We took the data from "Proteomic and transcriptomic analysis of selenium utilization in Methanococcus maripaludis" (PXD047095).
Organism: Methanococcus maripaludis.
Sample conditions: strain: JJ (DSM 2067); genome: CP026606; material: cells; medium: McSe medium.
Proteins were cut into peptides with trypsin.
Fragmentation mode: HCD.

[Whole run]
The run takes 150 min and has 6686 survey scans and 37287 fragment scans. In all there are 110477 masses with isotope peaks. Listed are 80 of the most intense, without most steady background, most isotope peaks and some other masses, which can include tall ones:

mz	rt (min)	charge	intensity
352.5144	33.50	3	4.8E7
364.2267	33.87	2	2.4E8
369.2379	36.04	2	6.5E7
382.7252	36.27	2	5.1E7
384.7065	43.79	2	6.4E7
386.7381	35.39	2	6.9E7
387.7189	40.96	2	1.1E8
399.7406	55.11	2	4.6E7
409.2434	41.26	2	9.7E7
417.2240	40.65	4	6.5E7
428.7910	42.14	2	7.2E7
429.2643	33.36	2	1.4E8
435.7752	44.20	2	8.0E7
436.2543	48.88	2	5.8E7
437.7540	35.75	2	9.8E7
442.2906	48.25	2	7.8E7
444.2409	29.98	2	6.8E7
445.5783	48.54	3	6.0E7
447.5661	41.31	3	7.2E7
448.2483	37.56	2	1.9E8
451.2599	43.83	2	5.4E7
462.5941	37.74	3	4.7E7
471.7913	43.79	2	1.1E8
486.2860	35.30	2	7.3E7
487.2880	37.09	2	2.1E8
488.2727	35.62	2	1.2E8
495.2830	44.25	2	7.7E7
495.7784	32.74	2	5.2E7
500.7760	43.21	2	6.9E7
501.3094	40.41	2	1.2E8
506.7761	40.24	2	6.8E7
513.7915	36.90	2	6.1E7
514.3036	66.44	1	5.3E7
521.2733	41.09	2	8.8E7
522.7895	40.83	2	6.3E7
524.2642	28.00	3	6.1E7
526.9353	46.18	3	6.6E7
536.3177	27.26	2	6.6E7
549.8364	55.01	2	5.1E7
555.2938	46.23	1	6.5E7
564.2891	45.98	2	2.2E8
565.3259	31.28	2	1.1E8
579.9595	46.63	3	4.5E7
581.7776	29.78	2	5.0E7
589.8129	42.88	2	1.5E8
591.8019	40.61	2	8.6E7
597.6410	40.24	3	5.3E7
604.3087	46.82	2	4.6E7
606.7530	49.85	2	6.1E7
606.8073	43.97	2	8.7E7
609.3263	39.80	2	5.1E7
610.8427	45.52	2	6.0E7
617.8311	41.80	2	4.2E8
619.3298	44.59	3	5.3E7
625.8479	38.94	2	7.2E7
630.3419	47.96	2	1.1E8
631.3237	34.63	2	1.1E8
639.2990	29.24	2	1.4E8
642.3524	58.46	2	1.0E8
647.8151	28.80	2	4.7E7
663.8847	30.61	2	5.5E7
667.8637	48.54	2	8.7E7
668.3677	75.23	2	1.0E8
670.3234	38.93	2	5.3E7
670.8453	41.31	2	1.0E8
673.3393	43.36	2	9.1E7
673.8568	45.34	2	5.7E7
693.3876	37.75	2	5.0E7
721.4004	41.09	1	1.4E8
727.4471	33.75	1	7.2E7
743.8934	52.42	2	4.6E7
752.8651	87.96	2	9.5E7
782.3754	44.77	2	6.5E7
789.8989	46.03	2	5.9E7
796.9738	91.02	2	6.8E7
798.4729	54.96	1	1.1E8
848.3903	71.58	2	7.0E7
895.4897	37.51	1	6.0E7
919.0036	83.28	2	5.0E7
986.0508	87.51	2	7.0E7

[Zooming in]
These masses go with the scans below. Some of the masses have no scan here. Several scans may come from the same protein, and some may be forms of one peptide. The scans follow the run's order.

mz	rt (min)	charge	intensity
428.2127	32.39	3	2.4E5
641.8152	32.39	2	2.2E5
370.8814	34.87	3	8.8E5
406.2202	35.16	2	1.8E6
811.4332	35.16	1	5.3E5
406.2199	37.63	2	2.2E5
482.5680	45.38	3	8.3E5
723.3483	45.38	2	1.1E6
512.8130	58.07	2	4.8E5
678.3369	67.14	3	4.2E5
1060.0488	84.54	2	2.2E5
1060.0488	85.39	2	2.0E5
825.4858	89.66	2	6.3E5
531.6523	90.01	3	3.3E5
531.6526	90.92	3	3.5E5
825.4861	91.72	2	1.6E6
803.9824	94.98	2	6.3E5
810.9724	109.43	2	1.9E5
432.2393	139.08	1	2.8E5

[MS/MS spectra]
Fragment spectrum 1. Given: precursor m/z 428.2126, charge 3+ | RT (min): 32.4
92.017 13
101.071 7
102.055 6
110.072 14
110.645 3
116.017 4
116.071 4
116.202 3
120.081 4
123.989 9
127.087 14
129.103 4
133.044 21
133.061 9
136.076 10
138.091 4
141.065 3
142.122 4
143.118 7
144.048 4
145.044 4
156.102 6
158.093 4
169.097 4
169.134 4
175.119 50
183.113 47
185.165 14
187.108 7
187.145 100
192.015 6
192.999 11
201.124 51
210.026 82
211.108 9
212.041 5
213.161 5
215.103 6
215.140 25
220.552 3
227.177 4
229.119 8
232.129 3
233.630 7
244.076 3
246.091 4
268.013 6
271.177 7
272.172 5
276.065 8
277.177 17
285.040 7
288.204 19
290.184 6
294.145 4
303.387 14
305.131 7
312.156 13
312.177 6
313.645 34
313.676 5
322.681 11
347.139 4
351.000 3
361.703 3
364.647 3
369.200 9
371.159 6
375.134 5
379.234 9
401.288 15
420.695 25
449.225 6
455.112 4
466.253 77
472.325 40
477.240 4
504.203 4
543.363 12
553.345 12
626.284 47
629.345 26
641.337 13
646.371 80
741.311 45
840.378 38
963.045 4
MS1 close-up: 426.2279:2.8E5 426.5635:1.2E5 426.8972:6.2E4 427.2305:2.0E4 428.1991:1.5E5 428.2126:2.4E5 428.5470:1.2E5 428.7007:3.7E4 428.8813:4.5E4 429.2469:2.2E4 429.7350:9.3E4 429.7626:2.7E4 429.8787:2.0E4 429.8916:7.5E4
Identified fragments:
* 175.119 = y1 +R
* 312.177 = y2 +H
* 369.200 = y3 +G
* 466.253 = y4 +P
* 233.630 = y4^2
* 626.284 = y5 +C[Carbamidomethyl]
* 313.645 = y5^2
* 741.311 = y6 +D
* 371.159 = y6^2
* 840.378 = y7 +V
* 420.695 = y7^2
* 477.240 = y8^2 +I
* 229.119 = b2 +EV
* 158.093 = y1-17
* 449.225 = y4-17
* 305.131 = y5-17^2
* 211.108 = b2-18
* 312.156 = b3-18
* 102.055 = a1
* 201.124 = a2
* 375.134 = int VDC[Carbamidomethyl]
* 110.072 = imm. H
* 133.044 = imm. C(cam)
Putative peptide: EVTIVDC[Carbamidomethyl]PGHR
Estimated probability: 0.99
Other possibilities: none
From: Elongation factor 1-alpha (tuf, Q6LXI1)

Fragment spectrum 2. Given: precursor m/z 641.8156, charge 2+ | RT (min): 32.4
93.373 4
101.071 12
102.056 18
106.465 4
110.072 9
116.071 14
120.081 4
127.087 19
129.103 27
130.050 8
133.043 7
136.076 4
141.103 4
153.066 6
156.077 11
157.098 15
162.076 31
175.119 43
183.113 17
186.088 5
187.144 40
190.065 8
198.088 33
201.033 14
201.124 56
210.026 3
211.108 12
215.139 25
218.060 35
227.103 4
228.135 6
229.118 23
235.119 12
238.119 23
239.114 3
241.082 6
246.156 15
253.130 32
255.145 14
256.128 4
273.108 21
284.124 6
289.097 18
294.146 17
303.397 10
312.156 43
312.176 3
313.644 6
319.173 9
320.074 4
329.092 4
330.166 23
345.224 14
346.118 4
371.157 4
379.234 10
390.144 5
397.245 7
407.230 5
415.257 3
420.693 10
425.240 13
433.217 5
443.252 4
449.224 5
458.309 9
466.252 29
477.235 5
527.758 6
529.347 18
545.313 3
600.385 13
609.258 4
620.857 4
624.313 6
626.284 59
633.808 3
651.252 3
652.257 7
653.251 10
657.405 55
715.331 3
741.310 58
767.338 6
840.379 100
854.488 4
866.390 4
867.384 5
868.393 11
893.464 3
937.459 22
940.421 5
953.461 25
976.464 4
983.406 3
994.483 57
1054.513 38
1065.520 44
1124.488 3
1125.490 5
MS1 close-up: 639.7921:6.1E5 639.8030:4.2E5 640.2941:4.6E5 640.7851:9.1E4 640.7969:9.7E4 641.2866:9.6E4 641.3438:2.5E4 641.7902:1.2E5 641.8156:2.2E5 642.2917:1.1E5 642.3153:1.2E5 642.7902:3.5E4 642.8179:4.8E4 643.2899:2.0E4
Same neutral mass as scan 1, in a different charge state and at about the same time. Shared peaks include that scan's y4, y5, y5^2, y6, y6^2, y7, y7^2 and y8^2.
Identified fragments:
* 175.119 = y1 +R
* 312.176 = y2 +H
* 466.252 = y4 +PG
* 626.284 = y5 +C[Carbamidomethyl]
* 313.644 = y5^2
* 741.310 = y6 +D
* 371.157 = y6^2
* 840.379 = y7 +V
* 420.693 = y7^2
* 953.461 = y8 +I
* 477.235 = y8^2
* 1054.513 = y9 +T
* 527.758 = y9^2
* 229.118 = b2 +EV
* 330.166 = b3 +T
* 443.252 = b4 +I
* 449.224 = y4-17
* 609.258 = y5-17
* 211.108 = b2-18
* 312.156 = b3-18
* 425.240 = b4-18
* 102.056 = a1
* 201.124 = a2
* 415.257 = a4
* 110.072 = imm. H
* 133.043 = imm. C(cam)
Putative peptide: EVTIVDC[Carbamidomethyl]PGHR
Estimated probability: 0.99
Other possibilities: none
From: Elongation factor 1-alpha (tuf, Q6LXI1)

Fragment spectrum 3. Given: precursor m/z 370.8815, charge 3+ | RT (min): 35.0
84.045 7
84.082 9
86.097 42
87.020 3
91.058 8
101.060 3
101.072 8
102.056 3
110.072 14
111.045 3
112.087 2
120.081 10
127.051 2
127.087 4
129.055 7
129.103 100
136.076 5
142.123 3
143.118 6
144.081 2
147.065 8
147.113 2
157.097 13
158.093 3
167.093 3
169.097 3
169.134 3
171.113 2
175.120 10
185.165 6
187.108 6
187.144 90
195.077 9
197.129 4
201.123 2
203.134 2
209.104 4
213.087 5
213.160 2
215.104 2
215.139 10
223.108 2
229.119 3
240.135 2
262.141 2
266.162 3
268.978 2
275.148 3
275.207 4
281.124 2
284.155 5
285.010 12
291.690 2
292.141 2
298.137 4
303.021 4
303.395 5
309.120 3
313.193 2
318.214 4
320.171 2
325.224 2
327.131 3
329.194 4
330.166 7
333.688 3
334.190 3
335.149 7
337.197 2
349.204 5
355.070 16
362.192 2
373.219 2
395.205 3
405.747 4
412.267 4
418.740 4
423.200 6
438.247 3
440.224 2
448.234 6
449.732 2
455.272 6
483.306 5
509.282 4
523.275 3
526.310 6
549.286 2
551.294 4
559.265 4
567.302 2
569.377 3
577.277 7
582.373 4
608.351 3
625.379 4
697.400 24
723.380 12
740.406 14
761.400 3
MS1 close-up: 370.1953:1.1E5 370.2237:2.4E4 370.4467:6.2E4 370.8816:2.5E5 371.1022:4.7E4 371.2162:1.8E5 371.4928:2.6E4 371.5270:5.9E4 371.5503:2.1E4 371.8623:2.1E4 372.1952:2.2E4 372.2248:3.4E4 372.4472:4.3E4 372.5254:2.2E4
Identified fragments: nothing assigned
Putative peptide: unassigned

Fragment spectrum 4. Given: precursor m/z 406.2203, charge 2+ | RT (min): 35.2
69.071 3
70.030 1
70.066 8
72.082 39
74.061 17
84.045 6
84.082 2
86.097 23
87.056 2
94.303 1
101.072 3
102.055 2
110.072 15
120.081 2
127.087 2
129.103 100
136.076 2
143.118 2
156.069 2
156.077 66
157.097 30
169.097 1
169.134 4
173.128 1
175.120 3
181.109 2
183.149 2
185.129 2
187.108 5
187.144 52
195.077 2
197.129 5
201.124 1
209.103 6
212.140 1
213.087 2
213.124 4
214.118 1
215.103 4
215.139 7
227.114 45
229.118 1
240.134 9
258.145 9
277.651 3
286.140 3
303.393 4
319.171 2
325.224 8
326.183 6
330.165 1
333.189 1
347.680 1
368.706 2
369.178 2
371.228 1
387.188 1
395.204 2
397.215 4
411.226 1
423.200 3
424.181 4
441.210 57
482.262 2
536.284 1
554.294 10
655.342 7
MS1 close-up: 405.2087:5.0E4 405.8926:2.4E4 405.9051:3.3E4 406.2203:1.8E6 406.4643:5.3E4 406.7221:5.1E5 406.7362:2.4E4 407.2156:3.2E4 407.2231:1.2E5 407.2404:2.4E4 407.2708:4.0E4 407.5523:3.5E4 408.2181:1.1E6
Identified fragments:
* 156.077 = y1 +H
* 227.114 = y2 +A
* 326.183 = y3 +V
* 441.210 = y4 +D
* 554.294 = y5 +I
* 277.651 = y5^2
* 655.342 = y6 +T
* 157.097 = b2 +GV
* 258.145 = b3 +T
* 371.228 = b4 +I
* 209.103 = y2-18
* 423.200 = y4-18
* 536.284 = y5-18
* 319.171 = y6-18^2
* 368.706 = y7-18^2
* 240.134 = b3-18
* 129.103 = a2
* 397.215 = precursor-18^2
* 173.128 = int VT-28
* 187.108 = int DV-28
* 187.144 = int TI-28
* 197.129 = int TI-18
* 201.124 = int VT
* 215.103 = int DV
* 215.139 = int TI
* 229.118 = int ID
* 286.140 = int DVA
* 330.165 = int TID
* 72.082 = imm. V
* 74.061 = imm. T
* 86.097 = imm. L/I
* 110.072 = imm. H
Putative peptide: GVTIDVAH
Estimated probability: 0.99
Other possibilities: none
From: Elongation factor 1-alpha (tuf, Q6LXI1)

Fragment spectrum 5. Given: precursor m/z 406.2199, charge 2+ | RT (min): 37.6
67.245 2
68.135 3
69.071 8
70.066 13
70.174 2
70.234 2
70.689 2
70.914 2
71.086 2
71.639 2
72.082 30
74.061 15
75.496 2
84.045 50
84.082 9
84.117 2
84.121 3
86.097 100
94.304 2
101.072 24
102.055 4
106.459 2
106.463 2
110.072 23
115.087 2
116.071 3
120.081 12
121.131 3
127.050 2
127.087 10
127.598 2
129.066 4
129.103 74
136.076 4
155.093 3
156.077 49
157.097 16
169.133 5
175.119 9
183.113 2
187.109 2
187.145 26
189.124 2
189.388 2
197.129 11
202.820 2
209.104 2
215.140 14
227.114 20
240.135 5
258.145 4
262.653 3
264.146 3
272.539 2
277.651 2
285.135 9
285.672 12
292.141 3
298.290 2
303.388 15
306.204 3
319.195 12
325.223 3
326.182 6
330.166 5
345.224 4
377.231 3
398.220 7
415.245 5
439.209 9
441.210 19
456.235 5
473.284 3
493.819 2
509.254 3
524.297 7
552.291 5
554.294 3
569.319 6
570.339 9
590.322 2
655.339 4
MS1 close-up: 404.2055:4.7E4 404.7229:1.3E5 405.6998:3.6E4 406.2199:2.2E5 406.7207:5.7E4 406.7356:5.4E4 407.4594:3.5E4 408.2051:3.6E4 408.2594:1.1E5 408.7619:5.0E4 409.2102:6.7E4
The same precursor as scan 4, but 2 min later. Recurring here: scan 4's b3, y1, y2, y3, y4, y5, y5^2 and y6.
Identified fragments:
* 156.077 = y1 +H
* 227.114 = y2 +A
* 326.182 = y3 +V
* 441.210 = y4 +D
* 554.294 = y5 +I
* 277.651 = y5^2
* 655.339 = y6 +T
* 157.097 = b2 +GV
* 258.145 = b3 +T
* 209.104 = y2-18
* 240.135 = b3-18
* 129.103 = a2
* 187.145 = int TI-28
* 197.129 = int TI-18
* 215.140 = int TI
* 330.166 = int TID
* 72.082 = imm. V
* 74.061 = imm. T
* 86.097 = imm. L/I
* 110.072 = imm. H
Putative peptide: GVTIDVAH
Estimated probability: 0.99
Other possibilities: none
From: Elongation factor 1-alpha (tuf, Q6LXI1)

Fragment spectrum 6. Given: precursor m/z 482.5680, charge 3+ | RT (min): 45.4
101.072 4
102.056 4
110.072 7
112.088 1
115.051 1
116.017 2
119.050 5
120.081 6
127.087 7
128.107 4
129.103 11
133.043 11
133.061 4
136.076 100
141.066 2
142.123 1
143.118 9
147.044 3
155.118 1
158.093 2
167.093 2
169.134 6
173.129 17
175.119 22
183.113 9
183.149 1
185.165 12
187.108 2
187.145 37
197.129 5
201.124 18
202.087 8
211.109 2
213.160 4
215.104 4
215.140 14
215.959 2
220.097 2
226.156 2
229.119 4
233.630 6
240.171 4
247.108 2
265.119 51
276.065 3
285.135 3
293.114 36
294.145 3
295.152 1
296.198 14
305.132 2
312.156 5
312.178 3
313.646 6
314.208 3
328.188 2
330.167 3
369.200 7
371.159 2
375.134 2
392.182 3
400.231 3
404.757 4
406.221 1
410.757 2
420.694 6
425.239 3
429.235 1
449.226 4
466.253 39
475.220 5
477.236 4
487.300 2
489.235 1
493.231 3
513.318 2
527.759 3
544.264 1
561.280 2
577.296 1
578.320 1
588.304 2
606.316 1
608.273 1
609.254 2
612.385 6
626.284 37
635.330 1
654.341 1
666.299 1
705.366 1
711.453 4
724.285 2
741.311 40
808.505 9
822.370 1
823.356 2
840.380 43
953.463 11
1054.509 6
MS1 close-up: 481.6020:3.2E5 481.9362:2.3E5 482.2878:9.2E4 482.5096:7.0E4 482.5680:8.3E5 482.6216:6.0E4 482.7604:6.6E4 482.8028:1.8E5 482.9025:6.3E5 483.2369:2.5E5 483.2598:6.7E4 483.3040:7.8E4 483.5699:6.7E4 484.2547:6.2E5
Compared with scan 2, this peptide measures about 163.07 Da heavier. Shared peaks include that scan's y6, y6^2, y7, y7^2, y8, y8^2, y9 and y9^2. Shifted by that mass: that scan's b2 to 392.182 (b3 here), b3 to 493.231 (b4 here), b4 to 606.316 (b5 here).
Identified fragments:
* 175.119 = y1 +R
* 312.178 = y2 +H
* 369.200 = y3 +G
* 466.253 = y4 +P
* 233.630 = y4^2
* 626.284 = y5 +C[Carbamidomethyl]
* 313.646 = y5^2
* 741.311 = y6 +D
* 371.159 = y6^2
* 840.380 = y7 +V
* 420.694 = y7^2
* 953.463 = y8 +I
* 477.236 = y8^2
* 1054.509 = y9 +T
* 527.759 = y9^2
* 577.296 = y10^2 +V
* 293.114 = b2 +YE
* 392.182 = b3 +V
* 493.231 = b4 +T
* 606.316 = b5 +I
* 158.093 = y1-17
* 295.152 = y2-17
* 449.226 = y4-17
* 609.254 = y5-17
* 305.132 = y5-17^2
* 724.285 = y6-17
* 822.370 = y7-18
* 823.356 = y7-17
* 475.220 = b4-18
* 588.304 = b5-18
* 265.119 = a2
* 578.320 = a5
* 173.129 = int VT-28
* 183.113 = int VT-18
* 185.165 = int IV-28
* 187.108 = int VD-28
* 187.145 = int TI-28
* 197.129 = int TI-18
* 201.124 = int VT
* 211.109 = int EV-18
* 213.160 = int IV
* 215.104 = int VD
* 215.140 = int TI
* 229.119 = int EV
* 276.065 = int DC[Carbamidomethyl]
* 296.198 = int VTI-18
* 312.156 = int EVT-18
* 314.208 = int VTI
* 328.188 = int IVD
* 330.167 = int EVT
* 375.134 = int VDC[Carbamidomethyl]
* 429.235 = int TIVD
* 102.056 = imm. E
* 110.072 = imm. H
* 112.088 = imm. R-17
* 133.043 = imm. C(cam)
* 136.076 = imm. Y
Putative peptide: YEVTIVDC[Carbamidomethyl]PGHR
Estimated probability: 0.99
Other possibilities: none
From: Elongation factor 1-alpha (tuf, Q6LXI1)

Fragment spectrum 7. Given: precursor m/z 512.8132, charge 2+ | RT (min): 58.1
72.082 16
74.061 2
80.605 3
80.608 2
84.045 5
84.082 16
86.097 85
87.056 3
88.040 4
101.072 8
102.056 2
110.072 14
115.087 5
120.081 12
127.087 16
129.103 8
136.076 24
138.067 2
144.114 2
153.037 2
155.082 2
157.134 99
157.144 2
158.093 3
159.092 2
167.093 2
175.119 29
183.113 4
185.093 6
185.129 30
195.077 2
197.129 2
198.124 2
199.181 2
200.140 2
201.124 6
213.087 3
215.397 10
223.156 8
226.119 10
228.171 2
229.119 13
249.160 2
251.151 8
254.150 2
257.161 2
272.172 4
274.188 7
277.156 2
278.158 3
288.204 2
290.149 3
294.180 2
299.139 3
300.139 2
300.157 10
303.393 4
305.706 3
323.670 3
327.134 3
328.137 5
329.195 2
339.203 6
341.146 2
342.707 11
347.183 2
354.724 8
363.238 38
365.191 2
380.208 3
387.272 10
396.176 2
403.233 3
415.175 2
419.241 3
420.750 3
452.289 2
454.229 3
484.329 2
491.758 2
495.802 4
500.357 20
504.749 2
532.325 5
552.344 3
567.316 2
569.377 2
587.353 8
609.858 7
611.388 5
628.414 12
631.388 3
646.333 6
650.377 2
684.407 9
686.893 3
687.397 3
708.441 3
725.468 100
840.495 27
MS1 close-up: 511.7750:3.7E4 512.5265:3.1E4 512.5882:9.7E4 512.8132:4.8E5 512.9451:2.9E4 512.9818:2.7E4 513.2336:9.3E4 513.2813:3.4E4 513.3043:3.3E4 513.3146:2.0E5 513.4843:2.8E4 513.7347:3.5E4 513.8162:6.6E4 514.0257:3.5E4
Identified fragments:
* 175.119 = y1 +R
* 274.188 = y2 +V
* 387.272 = y3 +I
* 500.357 = y4 +L
* 628.414 = y5 +Q
* 725.468 = y6 +P
* 363.238 = y6^2
* 840.495 = y7 +D
* 420.750 = y7^2
* 185.129 = b2 +AI
* 300.157 = b3 +D
* 158.093 = y1-17
* 257.161 = y2-17
* 611.388 = y5-17
* 708.441 = y6-17
* 354.724 = y6-17^2
* 157.134 = a2
* 185.093 = int DP-28
* 198.124 = int PQ-28
* 201.124 = int ID-28
* 213.087 = int DP
* 226.119 = int PQ
* 229.119 = int ID
* 339.203 = int PQL
* 341.146 = int DPQ
* 452.289 = int PQLI
* 454.229 = int IDPQ
* 72.082 = imm. V
* 84.045 = imm. Q-17
* 86.097 = imm. L/I
* 88.040 = imm. D
* 101.072 = imm. Q
Putative peptide: AIDPQLIVR
Estimated probability: 0.99
Other possibilities: none
From: Elongation factor 1-alpha (tuf, Q6LXI1)

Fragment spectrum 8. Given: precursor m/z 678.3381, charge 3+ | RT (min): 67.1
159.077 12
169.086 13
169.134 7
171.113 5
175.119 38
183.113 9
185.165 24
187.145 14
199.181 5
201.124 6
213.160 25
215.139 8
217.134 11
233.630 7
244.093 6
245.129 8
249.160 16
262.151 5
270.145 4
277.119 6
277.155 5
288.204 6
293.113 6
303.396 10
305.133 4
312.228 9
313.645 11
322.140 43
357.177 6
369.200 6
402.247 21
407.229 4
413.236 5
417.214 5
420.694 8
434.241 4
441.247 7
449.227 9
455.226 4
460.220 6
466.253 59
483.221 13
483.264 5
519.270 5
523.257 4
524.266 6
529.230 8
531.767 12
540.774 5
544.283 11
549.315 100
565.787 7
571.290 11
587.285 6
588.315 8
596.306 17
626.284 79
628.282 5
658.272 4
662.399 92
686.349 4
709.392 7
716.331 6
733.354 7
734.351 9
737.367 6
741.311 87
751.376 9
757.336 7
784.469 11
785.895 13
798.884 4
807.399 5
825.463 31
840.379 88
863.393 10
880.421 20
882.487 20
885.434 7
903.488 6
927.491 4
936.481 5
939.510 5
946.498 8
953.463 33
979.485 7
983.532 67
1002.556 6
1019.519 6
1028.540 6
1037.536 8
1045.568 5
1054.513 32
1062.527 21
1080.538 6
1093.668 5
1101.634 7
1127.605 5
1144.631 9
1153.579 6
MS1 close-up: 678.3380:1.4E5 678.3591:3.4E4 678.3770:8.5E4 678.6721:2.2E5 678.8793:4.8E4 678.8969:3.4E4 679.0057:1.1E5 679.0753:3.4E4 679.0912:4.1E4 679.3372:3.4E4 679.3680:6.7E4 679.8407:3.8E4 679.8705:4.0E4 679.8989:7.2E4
Identified fragments:
* 175.119 = y1 +R
* 369.200 = y3 +GH
* 466.253 = y4 +P
* 233.630 = y4^2
* 626.284 = y5 +C[Carbamidomethyl]
* 313.645 = y5^2
* 741.311 = y6 +D
* 840.379 = y7 +V
* 420.694 = y7^2
* 953.463 = y8 +I
* 1054.513 = y9 +T
* 1153.579 = y10 +V
* 460.220 = b4
* 588.315 = b5 +K
* 751.376 = b6 +Y
* 880.421 = b7 +E
* 979.485 = b8 +V
* 1080.538 = b9 +T
* 540.774 = b9^2
* 449.227 = y4-17
* 305.133 = y5-17^2
* 571.290 = b5-17
* 734.351 = b6-17
* 863.393 = b7-17
* 1062.527 = b9-18
* 531.767 = b9-18^2
* 183.113 = int VT-18
* 185.165 = int IV-28
* 187.145 = int TI-28
* 201.124 = int VT
* 213.160 = int IV
* 215.139 = int TI
* 270.145 = int PTA
* 293.113 = int YE
Putative peptide: [Carbamyl]-FPTAKYEVTIVDC[Carbamidomethyl]PGHR
Estimated probability: 0.30
Other possibilities: other (0.70)
From: Elongation factor 1-alpha (tuf, Q6LXI1), if the peptide is right

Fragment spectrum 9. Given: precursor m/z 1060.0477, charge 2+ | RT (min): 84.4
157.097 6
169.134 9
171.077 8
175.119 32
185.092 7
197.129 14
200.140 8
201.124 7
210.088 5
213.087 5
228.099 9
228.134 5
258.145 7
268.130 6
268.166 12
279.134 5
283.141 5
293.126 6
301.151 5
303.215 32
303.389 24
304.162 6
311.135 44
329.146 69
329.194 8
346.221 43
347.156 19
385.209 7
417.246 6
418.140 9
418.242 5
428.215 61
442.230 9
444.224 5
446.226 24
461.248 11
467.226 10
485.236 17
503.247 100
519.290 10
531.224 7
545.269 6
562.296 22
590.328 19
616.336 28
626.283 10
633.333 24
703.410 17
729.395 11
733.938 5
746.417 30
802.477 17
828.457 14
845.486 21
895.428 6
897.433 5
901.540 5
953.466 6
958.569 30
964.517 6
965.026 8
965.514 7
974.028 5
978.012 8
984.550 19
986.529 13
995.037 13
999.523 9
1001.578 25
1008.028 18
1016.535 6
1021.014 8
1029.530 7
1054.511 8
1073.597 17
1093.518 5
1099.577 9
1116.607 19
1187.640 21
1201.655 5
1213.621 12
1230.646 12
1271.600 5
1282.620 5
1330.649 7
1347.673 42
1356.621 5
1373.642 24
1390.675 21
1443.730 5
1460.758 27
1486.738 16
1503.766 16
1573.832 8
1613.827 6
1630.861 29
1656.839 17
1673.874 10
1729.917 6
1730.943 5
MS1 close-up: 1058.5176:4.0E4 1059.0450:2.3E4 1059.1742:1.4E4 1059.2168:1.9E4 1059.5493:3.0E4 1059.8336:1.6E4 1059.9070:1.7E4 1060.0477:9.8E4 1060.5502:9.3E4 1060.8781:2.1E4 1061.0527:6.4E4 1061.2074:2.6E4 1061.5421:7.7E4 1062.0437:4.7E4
Identified fragments:
* 175.119 = y1 +R
* 626.283 = y5
* 953.466 = y8 +IVD
* 1054.511 = y9 +T
* 1282.620 = y11 +EV
* 965.514 = b8
Putative peptide: KFPTAKYEVTIVDC[Carbamidomethyl]PGHR as its M+1 isotope
Estimated probability: 0.60
Other possibilities: other (0.40)
From: Elongation factor 1-alpha (tuf, Q6LXI1), if the peptide is right

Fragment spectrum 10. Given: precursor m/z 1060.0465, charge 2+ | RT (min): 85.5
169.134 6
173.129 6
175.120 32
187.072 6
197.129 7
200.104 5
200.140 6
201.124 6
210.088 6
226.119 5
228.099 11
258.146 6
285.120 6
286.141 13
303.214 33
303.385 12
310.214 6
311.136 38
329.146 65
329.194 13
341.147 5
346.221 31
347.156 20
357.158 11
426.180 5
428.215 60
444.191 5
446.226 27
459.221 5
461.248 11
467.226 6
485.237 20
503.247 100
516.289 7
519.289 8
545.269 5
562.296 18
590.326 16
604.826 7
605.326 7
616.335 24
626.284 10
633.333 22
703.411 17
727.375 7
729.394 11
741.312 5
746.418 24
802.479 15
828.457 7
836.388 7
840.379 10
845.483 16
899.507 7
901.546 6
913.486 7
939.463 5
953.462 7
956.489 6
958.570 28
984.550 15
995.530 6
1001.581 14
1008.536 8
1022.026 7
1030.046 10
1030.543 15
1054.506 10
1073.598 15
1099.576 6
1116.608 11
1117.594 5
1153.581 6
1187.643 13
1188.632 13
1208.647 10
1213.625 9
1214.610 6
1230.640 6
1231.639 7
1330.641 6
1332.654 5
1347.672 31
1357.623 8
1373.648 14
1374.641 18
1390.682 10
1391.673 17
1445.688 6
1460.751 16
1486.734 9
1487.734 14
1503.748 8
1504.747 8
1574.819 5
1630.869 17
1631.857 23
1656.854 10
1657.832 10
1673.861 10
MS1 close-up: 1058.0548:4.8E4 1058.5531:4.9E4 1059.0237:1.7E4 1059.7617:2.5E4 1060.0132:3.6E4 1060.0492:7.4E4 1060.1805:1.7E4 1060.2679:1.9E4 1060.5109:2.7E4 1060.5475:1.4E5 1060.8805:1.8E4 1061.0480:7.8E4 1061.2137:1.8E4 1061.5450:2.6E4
Identified fragments:
* 175.120 = y1 +R
* 626.284 = y5
* 741.312 = y6 +D
* 840.379 = y7 +V
* 953.462 = y8 +I
* 1054.506 = y9 +T
* 1153.581 = y10 +V
* 1445.688 = y12 +YE
Putative peptide: KFPTAKYEVTIVDC[Carbamidomethyl]PGHR as its M+1 isotope
Estimated probability: 0.90
Other possibilities: none
From: Elongation factor 1-alpha (tuf, Q6LXI1)

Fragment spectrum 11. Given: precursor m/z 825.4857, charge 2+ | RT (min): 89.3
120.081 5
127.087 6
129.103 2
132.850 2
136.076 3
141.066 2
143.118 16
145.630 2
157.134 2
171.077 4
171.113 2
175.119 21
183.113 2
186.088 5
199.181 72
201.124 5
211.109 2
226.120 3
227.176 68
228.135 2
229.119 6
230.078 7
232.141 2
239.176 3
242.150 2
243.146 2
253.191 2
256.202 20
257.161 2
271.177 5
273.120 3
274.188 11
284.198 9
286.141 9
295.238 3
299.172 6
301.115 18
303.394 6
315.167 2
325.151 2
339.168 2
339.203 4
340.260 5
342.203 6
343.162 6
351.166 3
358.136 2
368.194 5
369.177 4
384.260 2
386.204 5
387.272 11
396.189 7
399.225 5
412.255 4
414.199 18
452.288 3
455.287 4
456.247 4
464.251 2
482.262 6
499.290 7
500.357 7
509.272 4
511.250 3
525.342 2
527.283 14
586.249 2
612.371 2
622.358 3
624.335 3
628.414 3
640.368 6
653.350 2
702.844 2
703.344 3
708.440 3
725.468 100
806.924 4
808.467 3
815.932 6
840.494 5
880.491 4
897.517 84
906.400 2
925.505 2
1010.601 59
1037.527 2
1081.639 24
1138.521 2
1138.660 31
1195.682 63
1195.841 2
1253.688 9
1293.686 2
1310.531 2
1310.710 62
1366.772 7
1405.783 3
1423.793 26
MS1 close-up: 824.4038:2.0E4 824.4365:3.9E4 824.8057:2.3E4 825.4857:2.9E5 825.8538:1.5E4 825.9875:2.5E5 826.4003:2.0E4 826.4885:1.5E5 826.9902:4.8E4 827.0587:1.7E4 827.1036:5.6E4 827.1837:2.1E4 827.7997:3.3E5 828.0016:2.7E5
Against scan 7, the neutral mass is about 625.34 Da heavier. Shared peaks include that scan's y1, y2, y3, y4, y5 and y6. Moved by the same mass: that scan's b3 to 925.505 (b9 here).
Identified fragments:
* 175.119 = y1 +R
* 274.188 = y2 +V
* 387.272 = y3 +I
* 500.357 = y4 +L
* 628.414 = y5 +Q
* 725.468 = y6 +P
* 897.517 = y7 +D[Carbamidomethyl]
* 1010.601 = y8 +I
* 1081.639 = y9 +A
* 1138.660 = y10 +G
* 1195.682 = y11 +G
* 1310.710 = y12 +D
* 1423.793 = y13 +L
* 227.176 = b2 +LL
* 340.260 = b3 +L
* 455.287 = b4 +D
* 640.368 = b7 +GGA
* 925.505 = b9 +ID[Carbamidomethyl]
* 257.161 = y2-17
* 708.440 = y6-17
* 880.491 = y7-17
* 1293.686 = y12-17
* 1405.783 = y13-18
* 622.358 = b7-18
* 199.181 = a2
* 612.371 = a7
* 186.088 = int GGA
* 201.124 = int LD-28
* 226.120 = int PQ
* 229.119 = int LD
* 230.078 = int DGG
* 242.150 = int QL
* 286.141 = int ID[Carbamidomethyl]
* 299.172 = int GGAI
* 301.115 = int DGGA
* 339.203 = int PQL
* 342.203 = int LLD
* 343.162 = int LDGG
* 399.225 = int LLDG
* 414.199 = int GAID[Carbamidomethyl]
* 452.288 = int PQLI
* 511.250 = int ID[Carbamidomethyl]PQ
Putative peptide: LLLDGGAID[Carbamidomethyl]PQLIVR
Estimated probability: 0.75
Other possibilities: other (0.25)
From: Elongation factor 1-alpha (tuf, Q6LXI1), if the peptide is right

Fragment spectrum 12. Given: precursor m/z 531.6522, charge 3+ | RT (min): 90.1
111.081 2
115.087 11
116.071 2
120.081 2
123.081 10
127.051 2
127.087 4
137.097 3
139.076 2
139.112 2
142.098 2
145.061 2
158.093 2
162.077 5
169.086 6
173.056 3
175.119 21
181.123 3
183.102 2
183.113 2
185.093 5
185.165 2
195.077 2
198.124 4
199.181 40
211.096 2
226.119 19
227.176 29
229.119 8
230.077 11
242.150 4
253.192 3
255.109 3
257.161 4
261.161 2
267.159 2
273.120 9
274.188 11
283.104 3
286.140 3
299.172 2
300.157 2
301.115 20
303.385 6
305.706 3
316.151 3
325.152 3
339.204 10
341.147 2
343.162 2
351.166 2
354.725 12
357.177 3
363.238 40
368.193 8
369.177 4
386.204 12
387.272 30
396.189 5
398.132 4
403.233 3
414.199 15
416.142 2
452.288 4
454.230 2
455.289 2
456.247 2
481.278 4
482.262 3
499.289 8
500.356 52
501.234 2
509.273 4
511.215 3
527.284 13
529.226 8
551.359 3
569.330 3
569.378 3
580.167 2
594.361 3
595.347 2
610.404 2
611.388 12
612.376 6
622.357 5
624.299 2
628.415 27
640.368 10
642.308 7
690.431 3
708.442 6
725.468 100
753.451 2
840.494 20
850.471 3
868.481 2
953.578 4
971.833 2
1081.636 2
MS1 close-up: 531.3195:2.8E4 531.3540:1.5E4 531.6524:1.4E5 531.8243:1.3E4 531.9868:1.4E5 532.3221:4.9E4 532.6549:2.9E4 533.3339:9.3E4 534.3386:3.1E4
Compared with scan 7, the neutral mass is about 568.32 Da heavier. The peaks in common include scan 7's y1, y2, y3, y4, y5, y6, y6^2 and y7. Moved by the same mass: that scan's b2 to 753.451 (b8 here), b3 to 868.481 (b9 here).
Identified fragments:
* 175.119 = y1 +R
* 274.188 = y2 +V
* 387.272 = y3 +I
* 500.356 = y4 +L
* 628.415 = y5 +Q
* 725.468 = y6 +P
* 363.238 = y6^2
* 840.494 = y7 +D
* 953.578 = y8 +I
* 1081.636 = y10 +GA
* 227.176 = b2 +LL
* 455.289 = b4 +LD
* 569.330 = b6 +GG
* 640.368 = b7 +A
* 753.451 = b8 +I
* 868.481 = b9 +D
* 158.093 = y1-17
* 257.161 = y2-17
* 611.388 = y5-17
* 708.442 = y6-17
* 354.725 = y6-17^2
* 622.357 = b7-18
* 850.471 = b9-18
* 199.181 = a2
* 612.376 = a7
* 145.061 = int DG-28
* 173.056 = int DG
* 198.124 = int PQ-28
* 226.119 = int PQ
* 229.119 = int LD
* 230.077 = int DGG
* 242.150 = int QL
* 286.140 = int LDG
* 299.172 = int GGAI
* 300.157 = int AID
* 301.115 = int DGGA
* 339.204 = int PQL
* 341.147 = int DPQ
* 343.162 = int LDGG
* 357.177 = int GAID
* 452.288 = int PQLI
* 454.230 = int IDPQ
* 551.359 = int PQLIV
Putative peptide: LLLDGGAIDPQLIVR
Estimated probability: 0.99
Other possibilities: none
From: Elongation factor 1-alpha (tuf, Q6LXI1)

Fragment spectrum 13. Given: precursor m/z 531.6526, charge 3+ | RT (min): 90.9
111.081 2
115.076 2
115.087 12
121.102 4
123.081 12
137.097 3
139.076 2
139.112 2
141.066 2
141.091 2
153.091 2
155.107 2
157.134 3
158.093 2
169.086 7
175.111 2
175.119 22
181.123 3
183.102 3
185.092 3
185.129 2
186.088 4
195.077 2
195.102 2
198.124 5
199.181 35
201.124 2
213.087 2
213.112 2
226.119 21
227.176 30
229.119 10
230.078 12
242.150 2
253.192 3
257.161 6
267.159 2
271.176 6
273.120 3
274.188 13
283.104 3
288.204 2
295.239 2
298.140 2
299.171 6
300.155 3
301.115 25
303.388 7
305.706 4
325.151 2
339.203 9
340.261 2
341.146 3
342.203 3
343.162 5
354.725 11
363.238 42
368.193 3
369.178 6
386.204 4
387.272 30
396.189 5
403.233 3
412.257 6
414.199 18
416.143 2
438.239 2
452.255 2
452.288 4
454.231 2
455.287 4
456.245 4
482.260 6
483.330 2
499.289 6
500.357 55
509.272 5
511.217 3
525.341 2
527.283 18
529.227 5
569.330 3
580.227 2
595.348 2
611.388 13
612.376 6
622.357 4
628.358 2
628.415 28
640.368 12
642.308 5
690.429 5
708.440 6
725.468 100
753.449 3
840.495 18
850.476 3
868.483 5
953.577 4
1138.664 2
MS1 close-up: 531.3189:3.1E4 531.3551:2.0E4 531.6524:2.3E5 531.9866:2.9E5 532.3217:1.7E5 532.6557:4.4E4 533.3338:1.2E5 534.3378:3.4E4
The same precursor as scan 12. Shared peaks include scan 12's y2, y3, y4, y5, y6, y6^2, y7 and y8.
Identified fragments:
* 175.119 = y1 +R
* 274.188 = y2 +V
* 387.272 = y3 +I
* 500.357 = y4 +L
* 628.415 = y5 +Q
* 725.468 = y6 +P
* 363.238 = y6^2
* 840.495 = y7 +D
* 953.577 = y8 +I
* 1138.664 = y11 +GGA
* 227.176 = b2 +LL
* 340.261 = b3 +L
* 455.287 = b4 +D
* 569.330 = b6 +GG
* 640.368 = b7 +A
* 753.449 = b8 +I
* 868.483 = b9 +D
* 158.093 = y1-17
* 257.161 = y2-17
* 483.330 = y4-17
* 611.388 = y5-17
* 708.440 = y6-17
* 354.725 = y6-17^2
* 622.357 = b7-18
* 850.476 = b9-18
* 199.181 = a2
* 612.376 = a7
* 157.134 = int AI-28
* 185.092 = int DP-28
* 185.129 = int AI
* 186.088 = int GGA
* 198.124 = int PQ-28
* 201.124 = int LD-28
* 213.087 = int DP
* 226.119 = int PQ
* 229.119 = int LD
* 230.078 = int DGG
* 242.150 = int QL
* 299.171 = int GGAI
* 300.155 = int AID
* 301.115 = int DGGA
* 339.203 = int PQL
* 341.146 = int DPQ
* 342.203 = int LLD
* 343.162 = int LDGG
* 452.288 = int PQLI
* 454.231 = int IDPQ
Putative peptide: LLLDGGAIDPQLIVR
Estimated probability: 0.99
Other possibilities: none
From: Elongation factor 1-alpha (tuf, Q6LXI1)

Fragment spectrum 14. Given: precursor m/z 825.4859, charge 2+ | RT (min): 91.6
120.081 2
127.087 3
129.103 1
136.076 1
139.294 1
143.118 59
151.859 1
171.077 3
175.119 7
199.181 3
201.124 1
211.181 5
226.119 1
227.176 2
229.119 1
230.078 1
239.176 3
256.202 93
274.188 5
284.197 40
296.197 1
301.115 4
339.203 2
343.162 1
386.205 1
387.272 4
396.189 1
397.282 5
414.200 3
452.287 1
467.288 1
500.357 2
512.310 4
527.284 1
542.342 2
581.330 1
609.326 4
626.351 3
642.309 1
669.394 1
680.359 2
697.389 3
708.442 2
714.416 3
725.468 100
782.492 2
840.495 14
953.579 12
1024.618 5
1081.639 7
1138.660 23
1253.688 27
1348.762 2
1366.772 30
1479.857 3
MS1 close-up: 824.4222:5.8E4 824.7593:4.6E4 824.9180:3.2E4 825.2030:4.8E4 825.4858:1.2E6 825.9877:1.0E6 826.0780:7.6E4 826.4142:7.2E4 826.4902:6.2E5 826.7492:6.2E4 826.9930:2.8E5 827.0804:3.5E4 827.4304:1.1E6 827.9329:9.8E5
Against scan 13, the neutral mass is about 57.02 Da heavier. Recurring here: that scan's y1, y2, y3, y4, y6, y7, y8 and y11. Moved by the same mass: scan 13's b2 to 284.197, b3 to 397.282, b4 to 512.310, b6 to 626.351, b7 to 697.389.
Identified fragments:
* 175.119 = y1 +R
* 274.188 = y2 +V
* 387.272 = y3 +I
* 500.357 = y4 +L
* 725.468 = y6 +PQ
* 840.495 = y7 +D
* 953.579 = y8 +I
* 1024.618 = y9 +A
* 1081.639 = y10 +G
* 1138.660 = y11 +G
* 1253.688 = y12 +D
* 1366.772 = y13 +L
* 1479.857 = y14 +L
* 284.197 = b2 +[Carbamidomethyl]-LL
* 397.282 = b3 +L
* 512.310 = b4 +D
* 626.351 = b6 +GG
* 697.389 = b7 +A
* 708.442 = y6-17
* 1348.762 = y13-18
* 143.118 = a1
* 256.202 = a2
* 669.394 = a7
* 199.181 = int LL-28
* 201.124 = int LD-28
* 226.119 = int PQ
* 227.176 = int LL
* 229.119 = int LD
* 230.078 = int DGG
* 301.115 = int DGGA
* 339.203 = int PQL
* 343.162 = int LDGG
* 452.287 = int PQLI
Putative peptide: [Carbamidomethyl]-LLLDGGAIDPQLIVR
Estimated probability: 0.75
Other possibilities: other (0.25)
From: Elongation factor 1-alpha (tuf, Q6LXI1), if the peptide is right

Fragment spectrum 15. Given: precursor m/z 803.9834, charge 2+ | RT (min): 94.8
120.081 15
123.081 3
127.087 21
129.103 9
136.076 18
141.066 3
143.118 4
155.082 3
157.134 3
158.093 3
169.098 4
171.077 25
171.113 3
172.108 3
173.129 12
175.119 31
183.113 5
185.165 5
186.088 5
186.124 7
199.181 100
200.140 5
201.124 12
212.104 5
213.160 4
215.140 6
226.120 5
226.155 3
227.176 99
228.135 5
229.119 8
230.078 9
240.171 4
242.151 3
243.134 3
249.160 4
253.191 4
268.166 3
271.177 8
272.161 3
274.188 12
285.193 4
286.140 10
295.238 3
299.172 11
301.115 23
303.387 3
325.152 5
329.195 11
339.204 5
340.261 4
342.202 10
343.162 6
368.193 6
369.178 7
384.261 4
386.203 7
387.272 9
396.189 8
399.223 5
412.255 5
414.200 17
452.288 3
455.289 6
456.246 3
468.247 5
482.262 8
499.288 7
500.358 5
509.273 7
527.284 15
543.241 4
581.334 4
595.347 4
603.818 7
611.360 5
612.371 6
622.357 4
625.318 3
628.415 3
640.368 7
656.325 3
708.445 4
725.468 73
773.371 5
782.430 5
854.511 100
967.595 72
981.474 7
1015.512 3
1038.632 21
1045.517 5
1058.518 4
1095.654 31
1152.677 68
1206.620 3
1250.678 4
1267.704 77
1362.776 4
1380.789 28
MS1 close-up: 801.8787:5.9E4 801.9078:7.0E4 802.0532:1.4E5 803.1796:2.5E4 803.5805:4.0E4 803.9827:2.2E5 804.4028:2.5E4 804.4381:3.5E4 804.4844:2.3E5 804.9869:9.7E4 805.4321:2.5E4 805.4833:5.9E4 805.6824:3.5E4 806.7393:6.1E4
Identified fragments: nothing assigned
Putative peptide: unknown

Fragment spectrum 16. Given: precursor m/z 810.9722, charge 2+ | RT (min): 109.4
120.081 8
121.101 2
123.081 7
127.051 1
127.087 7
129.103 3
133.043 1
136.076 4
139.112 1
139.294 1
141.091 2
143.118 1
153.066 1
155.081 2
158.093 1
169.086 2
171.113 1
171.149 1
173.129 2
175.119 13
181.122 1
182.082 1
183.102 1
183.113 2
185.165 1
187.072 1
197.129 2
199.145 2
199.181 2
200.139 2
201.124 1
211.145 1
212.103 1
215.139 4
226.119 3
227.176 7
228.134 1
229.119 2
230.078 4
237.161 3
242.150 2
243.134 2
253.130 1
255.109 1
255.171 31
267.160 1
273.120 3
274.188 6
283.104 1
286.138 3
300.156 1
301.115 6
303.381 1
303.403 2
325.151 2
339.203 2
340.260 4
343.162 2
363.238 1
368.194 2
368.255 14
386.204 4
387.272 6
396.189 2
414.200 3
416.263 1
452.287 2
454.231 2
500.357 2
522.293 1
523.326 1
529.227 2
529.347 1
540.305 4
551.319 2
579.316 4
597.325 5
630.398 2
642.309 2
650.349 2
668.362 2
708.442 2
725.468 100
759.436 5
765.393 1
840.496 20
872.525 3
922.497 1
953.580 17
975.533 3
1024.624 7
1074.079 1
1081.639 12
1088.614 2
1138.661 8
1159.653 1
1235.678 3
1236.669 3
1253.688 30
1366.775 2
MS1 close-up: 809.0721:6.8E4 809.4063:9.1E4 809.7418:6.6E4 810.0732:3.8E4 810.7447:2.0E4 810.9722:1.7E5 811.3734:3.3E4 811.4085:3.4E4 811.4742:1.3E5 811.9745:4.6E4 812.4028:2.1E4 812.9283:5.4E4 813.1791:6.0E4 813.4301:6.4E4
Compared with scan 13, the neutral mass is about 27.99 Da heavier. Shared peaks include scan 13's y1, y2, y3, y4, y6, y7, y8 and y11. Shifted by that mass: scan 13's b2 to 255.171, b3 to 368.255, b6 to 597.325, b7 to 668.362.
Identified fragments:
* 175.119 = y1 +R
* 274.188 = y2 +V
* 387.272 = y3 +I
* 500.357 = y4 +L
* 725.468 = y6 +PQ
* 840.496 = y7 +D
* 953.580 = y8 +I
* 1024.624 = y9 +A
* 1081.639 = y10 +G
* 1138.661 = y11 +G
* 1253.688 = y12 +D
* 1366.775 = y13 +L
* 255.171 = b2 +[Formyl]-LL
* 368.255 = b3 +L
* 540.305 = b5 +DG
* 597.325 = b6 +G
* 668.362 = b7 +A
* 158.093 = y1-17
* 708.442 = y6-17
* 1235.678 = y12-18
* 1236.669 = y12-17
* 237.161 = b2-18
* 522.293 = b5-18
* 579.316 = b6-18
* 650.349 = b7-18
* 227.176 = a2
* 340.260 = a3
* 201.124 = int LD-28
* 226.119 = int PQ
* 229.119 = int LD
* 230.078 = int DGG
* 242.150 = int QL
* 300.156 = int AID
* 301.115 = int DGGA
* 339.203 = int PQL
* 343.162 = int LDGG
* 452.287 = int PQLI
* 454.231 = int IDPQ
Putative peptide: [Formyl]-LLLDGGAIDPQLIVR
Estimated probability: 0.80
Other possibilities: other (0.20)
From: Elongation factor 1-alpha (tuf, Q6LXI1), if the peptide is right

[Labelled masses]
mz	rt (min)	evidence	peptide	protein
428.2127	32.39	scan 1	EVTIVDC[Carbamidomethyl]PGHR	tuf
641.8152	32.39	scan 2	EVTIVDC[Carbamidomethyl]PGHR	tuf
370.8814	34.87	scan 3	unknown	-
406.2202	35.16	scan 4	GVTIDVAH	tuf
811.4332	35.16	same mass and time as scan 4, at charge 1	GVTIDVAH	tuf
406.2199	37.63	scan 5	GVTIDVAH	tuf
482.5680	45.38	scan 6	YEVTIVDC[Carbamidomethyl]PGHR	tuf
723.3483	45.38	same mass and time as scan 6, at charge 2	YEVTIVDC[Carbamidomethyl]PGHR	tuf
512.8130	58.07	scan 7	AIDPQLIVR	tuf
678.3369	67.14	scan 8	[Carbamyl]-FPTAKYEVTIVDC[Carbamidomethyl]PGHR (only a guess)	tuf, if the peptide is right
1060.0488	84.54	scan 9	KFPTAKYEVTIVDC[Carbamidomethyl]PGHR as its M+1 isotope (uncertain)	tuf, if the peptide is right
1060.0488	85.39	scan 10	KFPTAKYEVTIVDC[Carbamidomethyl]PGHR as its M+1 isotope	tuf
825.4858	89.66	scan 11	LLLDGGAID[Carbamidomethyl]PQLIVR (uncertain)	tuf, if the peptide is right
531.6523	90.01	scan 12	LLLDGGAIDPQLIVR	tuf
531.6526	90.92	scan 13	LLLDGGAIDPQLIVR	tuf
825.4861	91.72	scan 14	[Carbamidomethyl]-LLLDGGAIDPQLIVR (uncertain)	tuf, if the peptide is right
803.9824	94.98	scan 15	unknown	-
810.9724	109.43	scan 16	[Formyl]-LLLDGGAIDPQLIVR (uncertain)	tuf, if the peptide is right
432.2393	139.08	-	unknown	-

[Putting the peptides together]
- Scans 1, 2, 4, 5, 6, 7, 10, 12 and 13: 6 peptides of Elongation factor 1-alpha (tuf, Q6LXI1). These scans cover residues 27-41, 70-77 and 79-96 of its 428 residues. Scans 8, 9, 11, 14 and 16 may belong here too.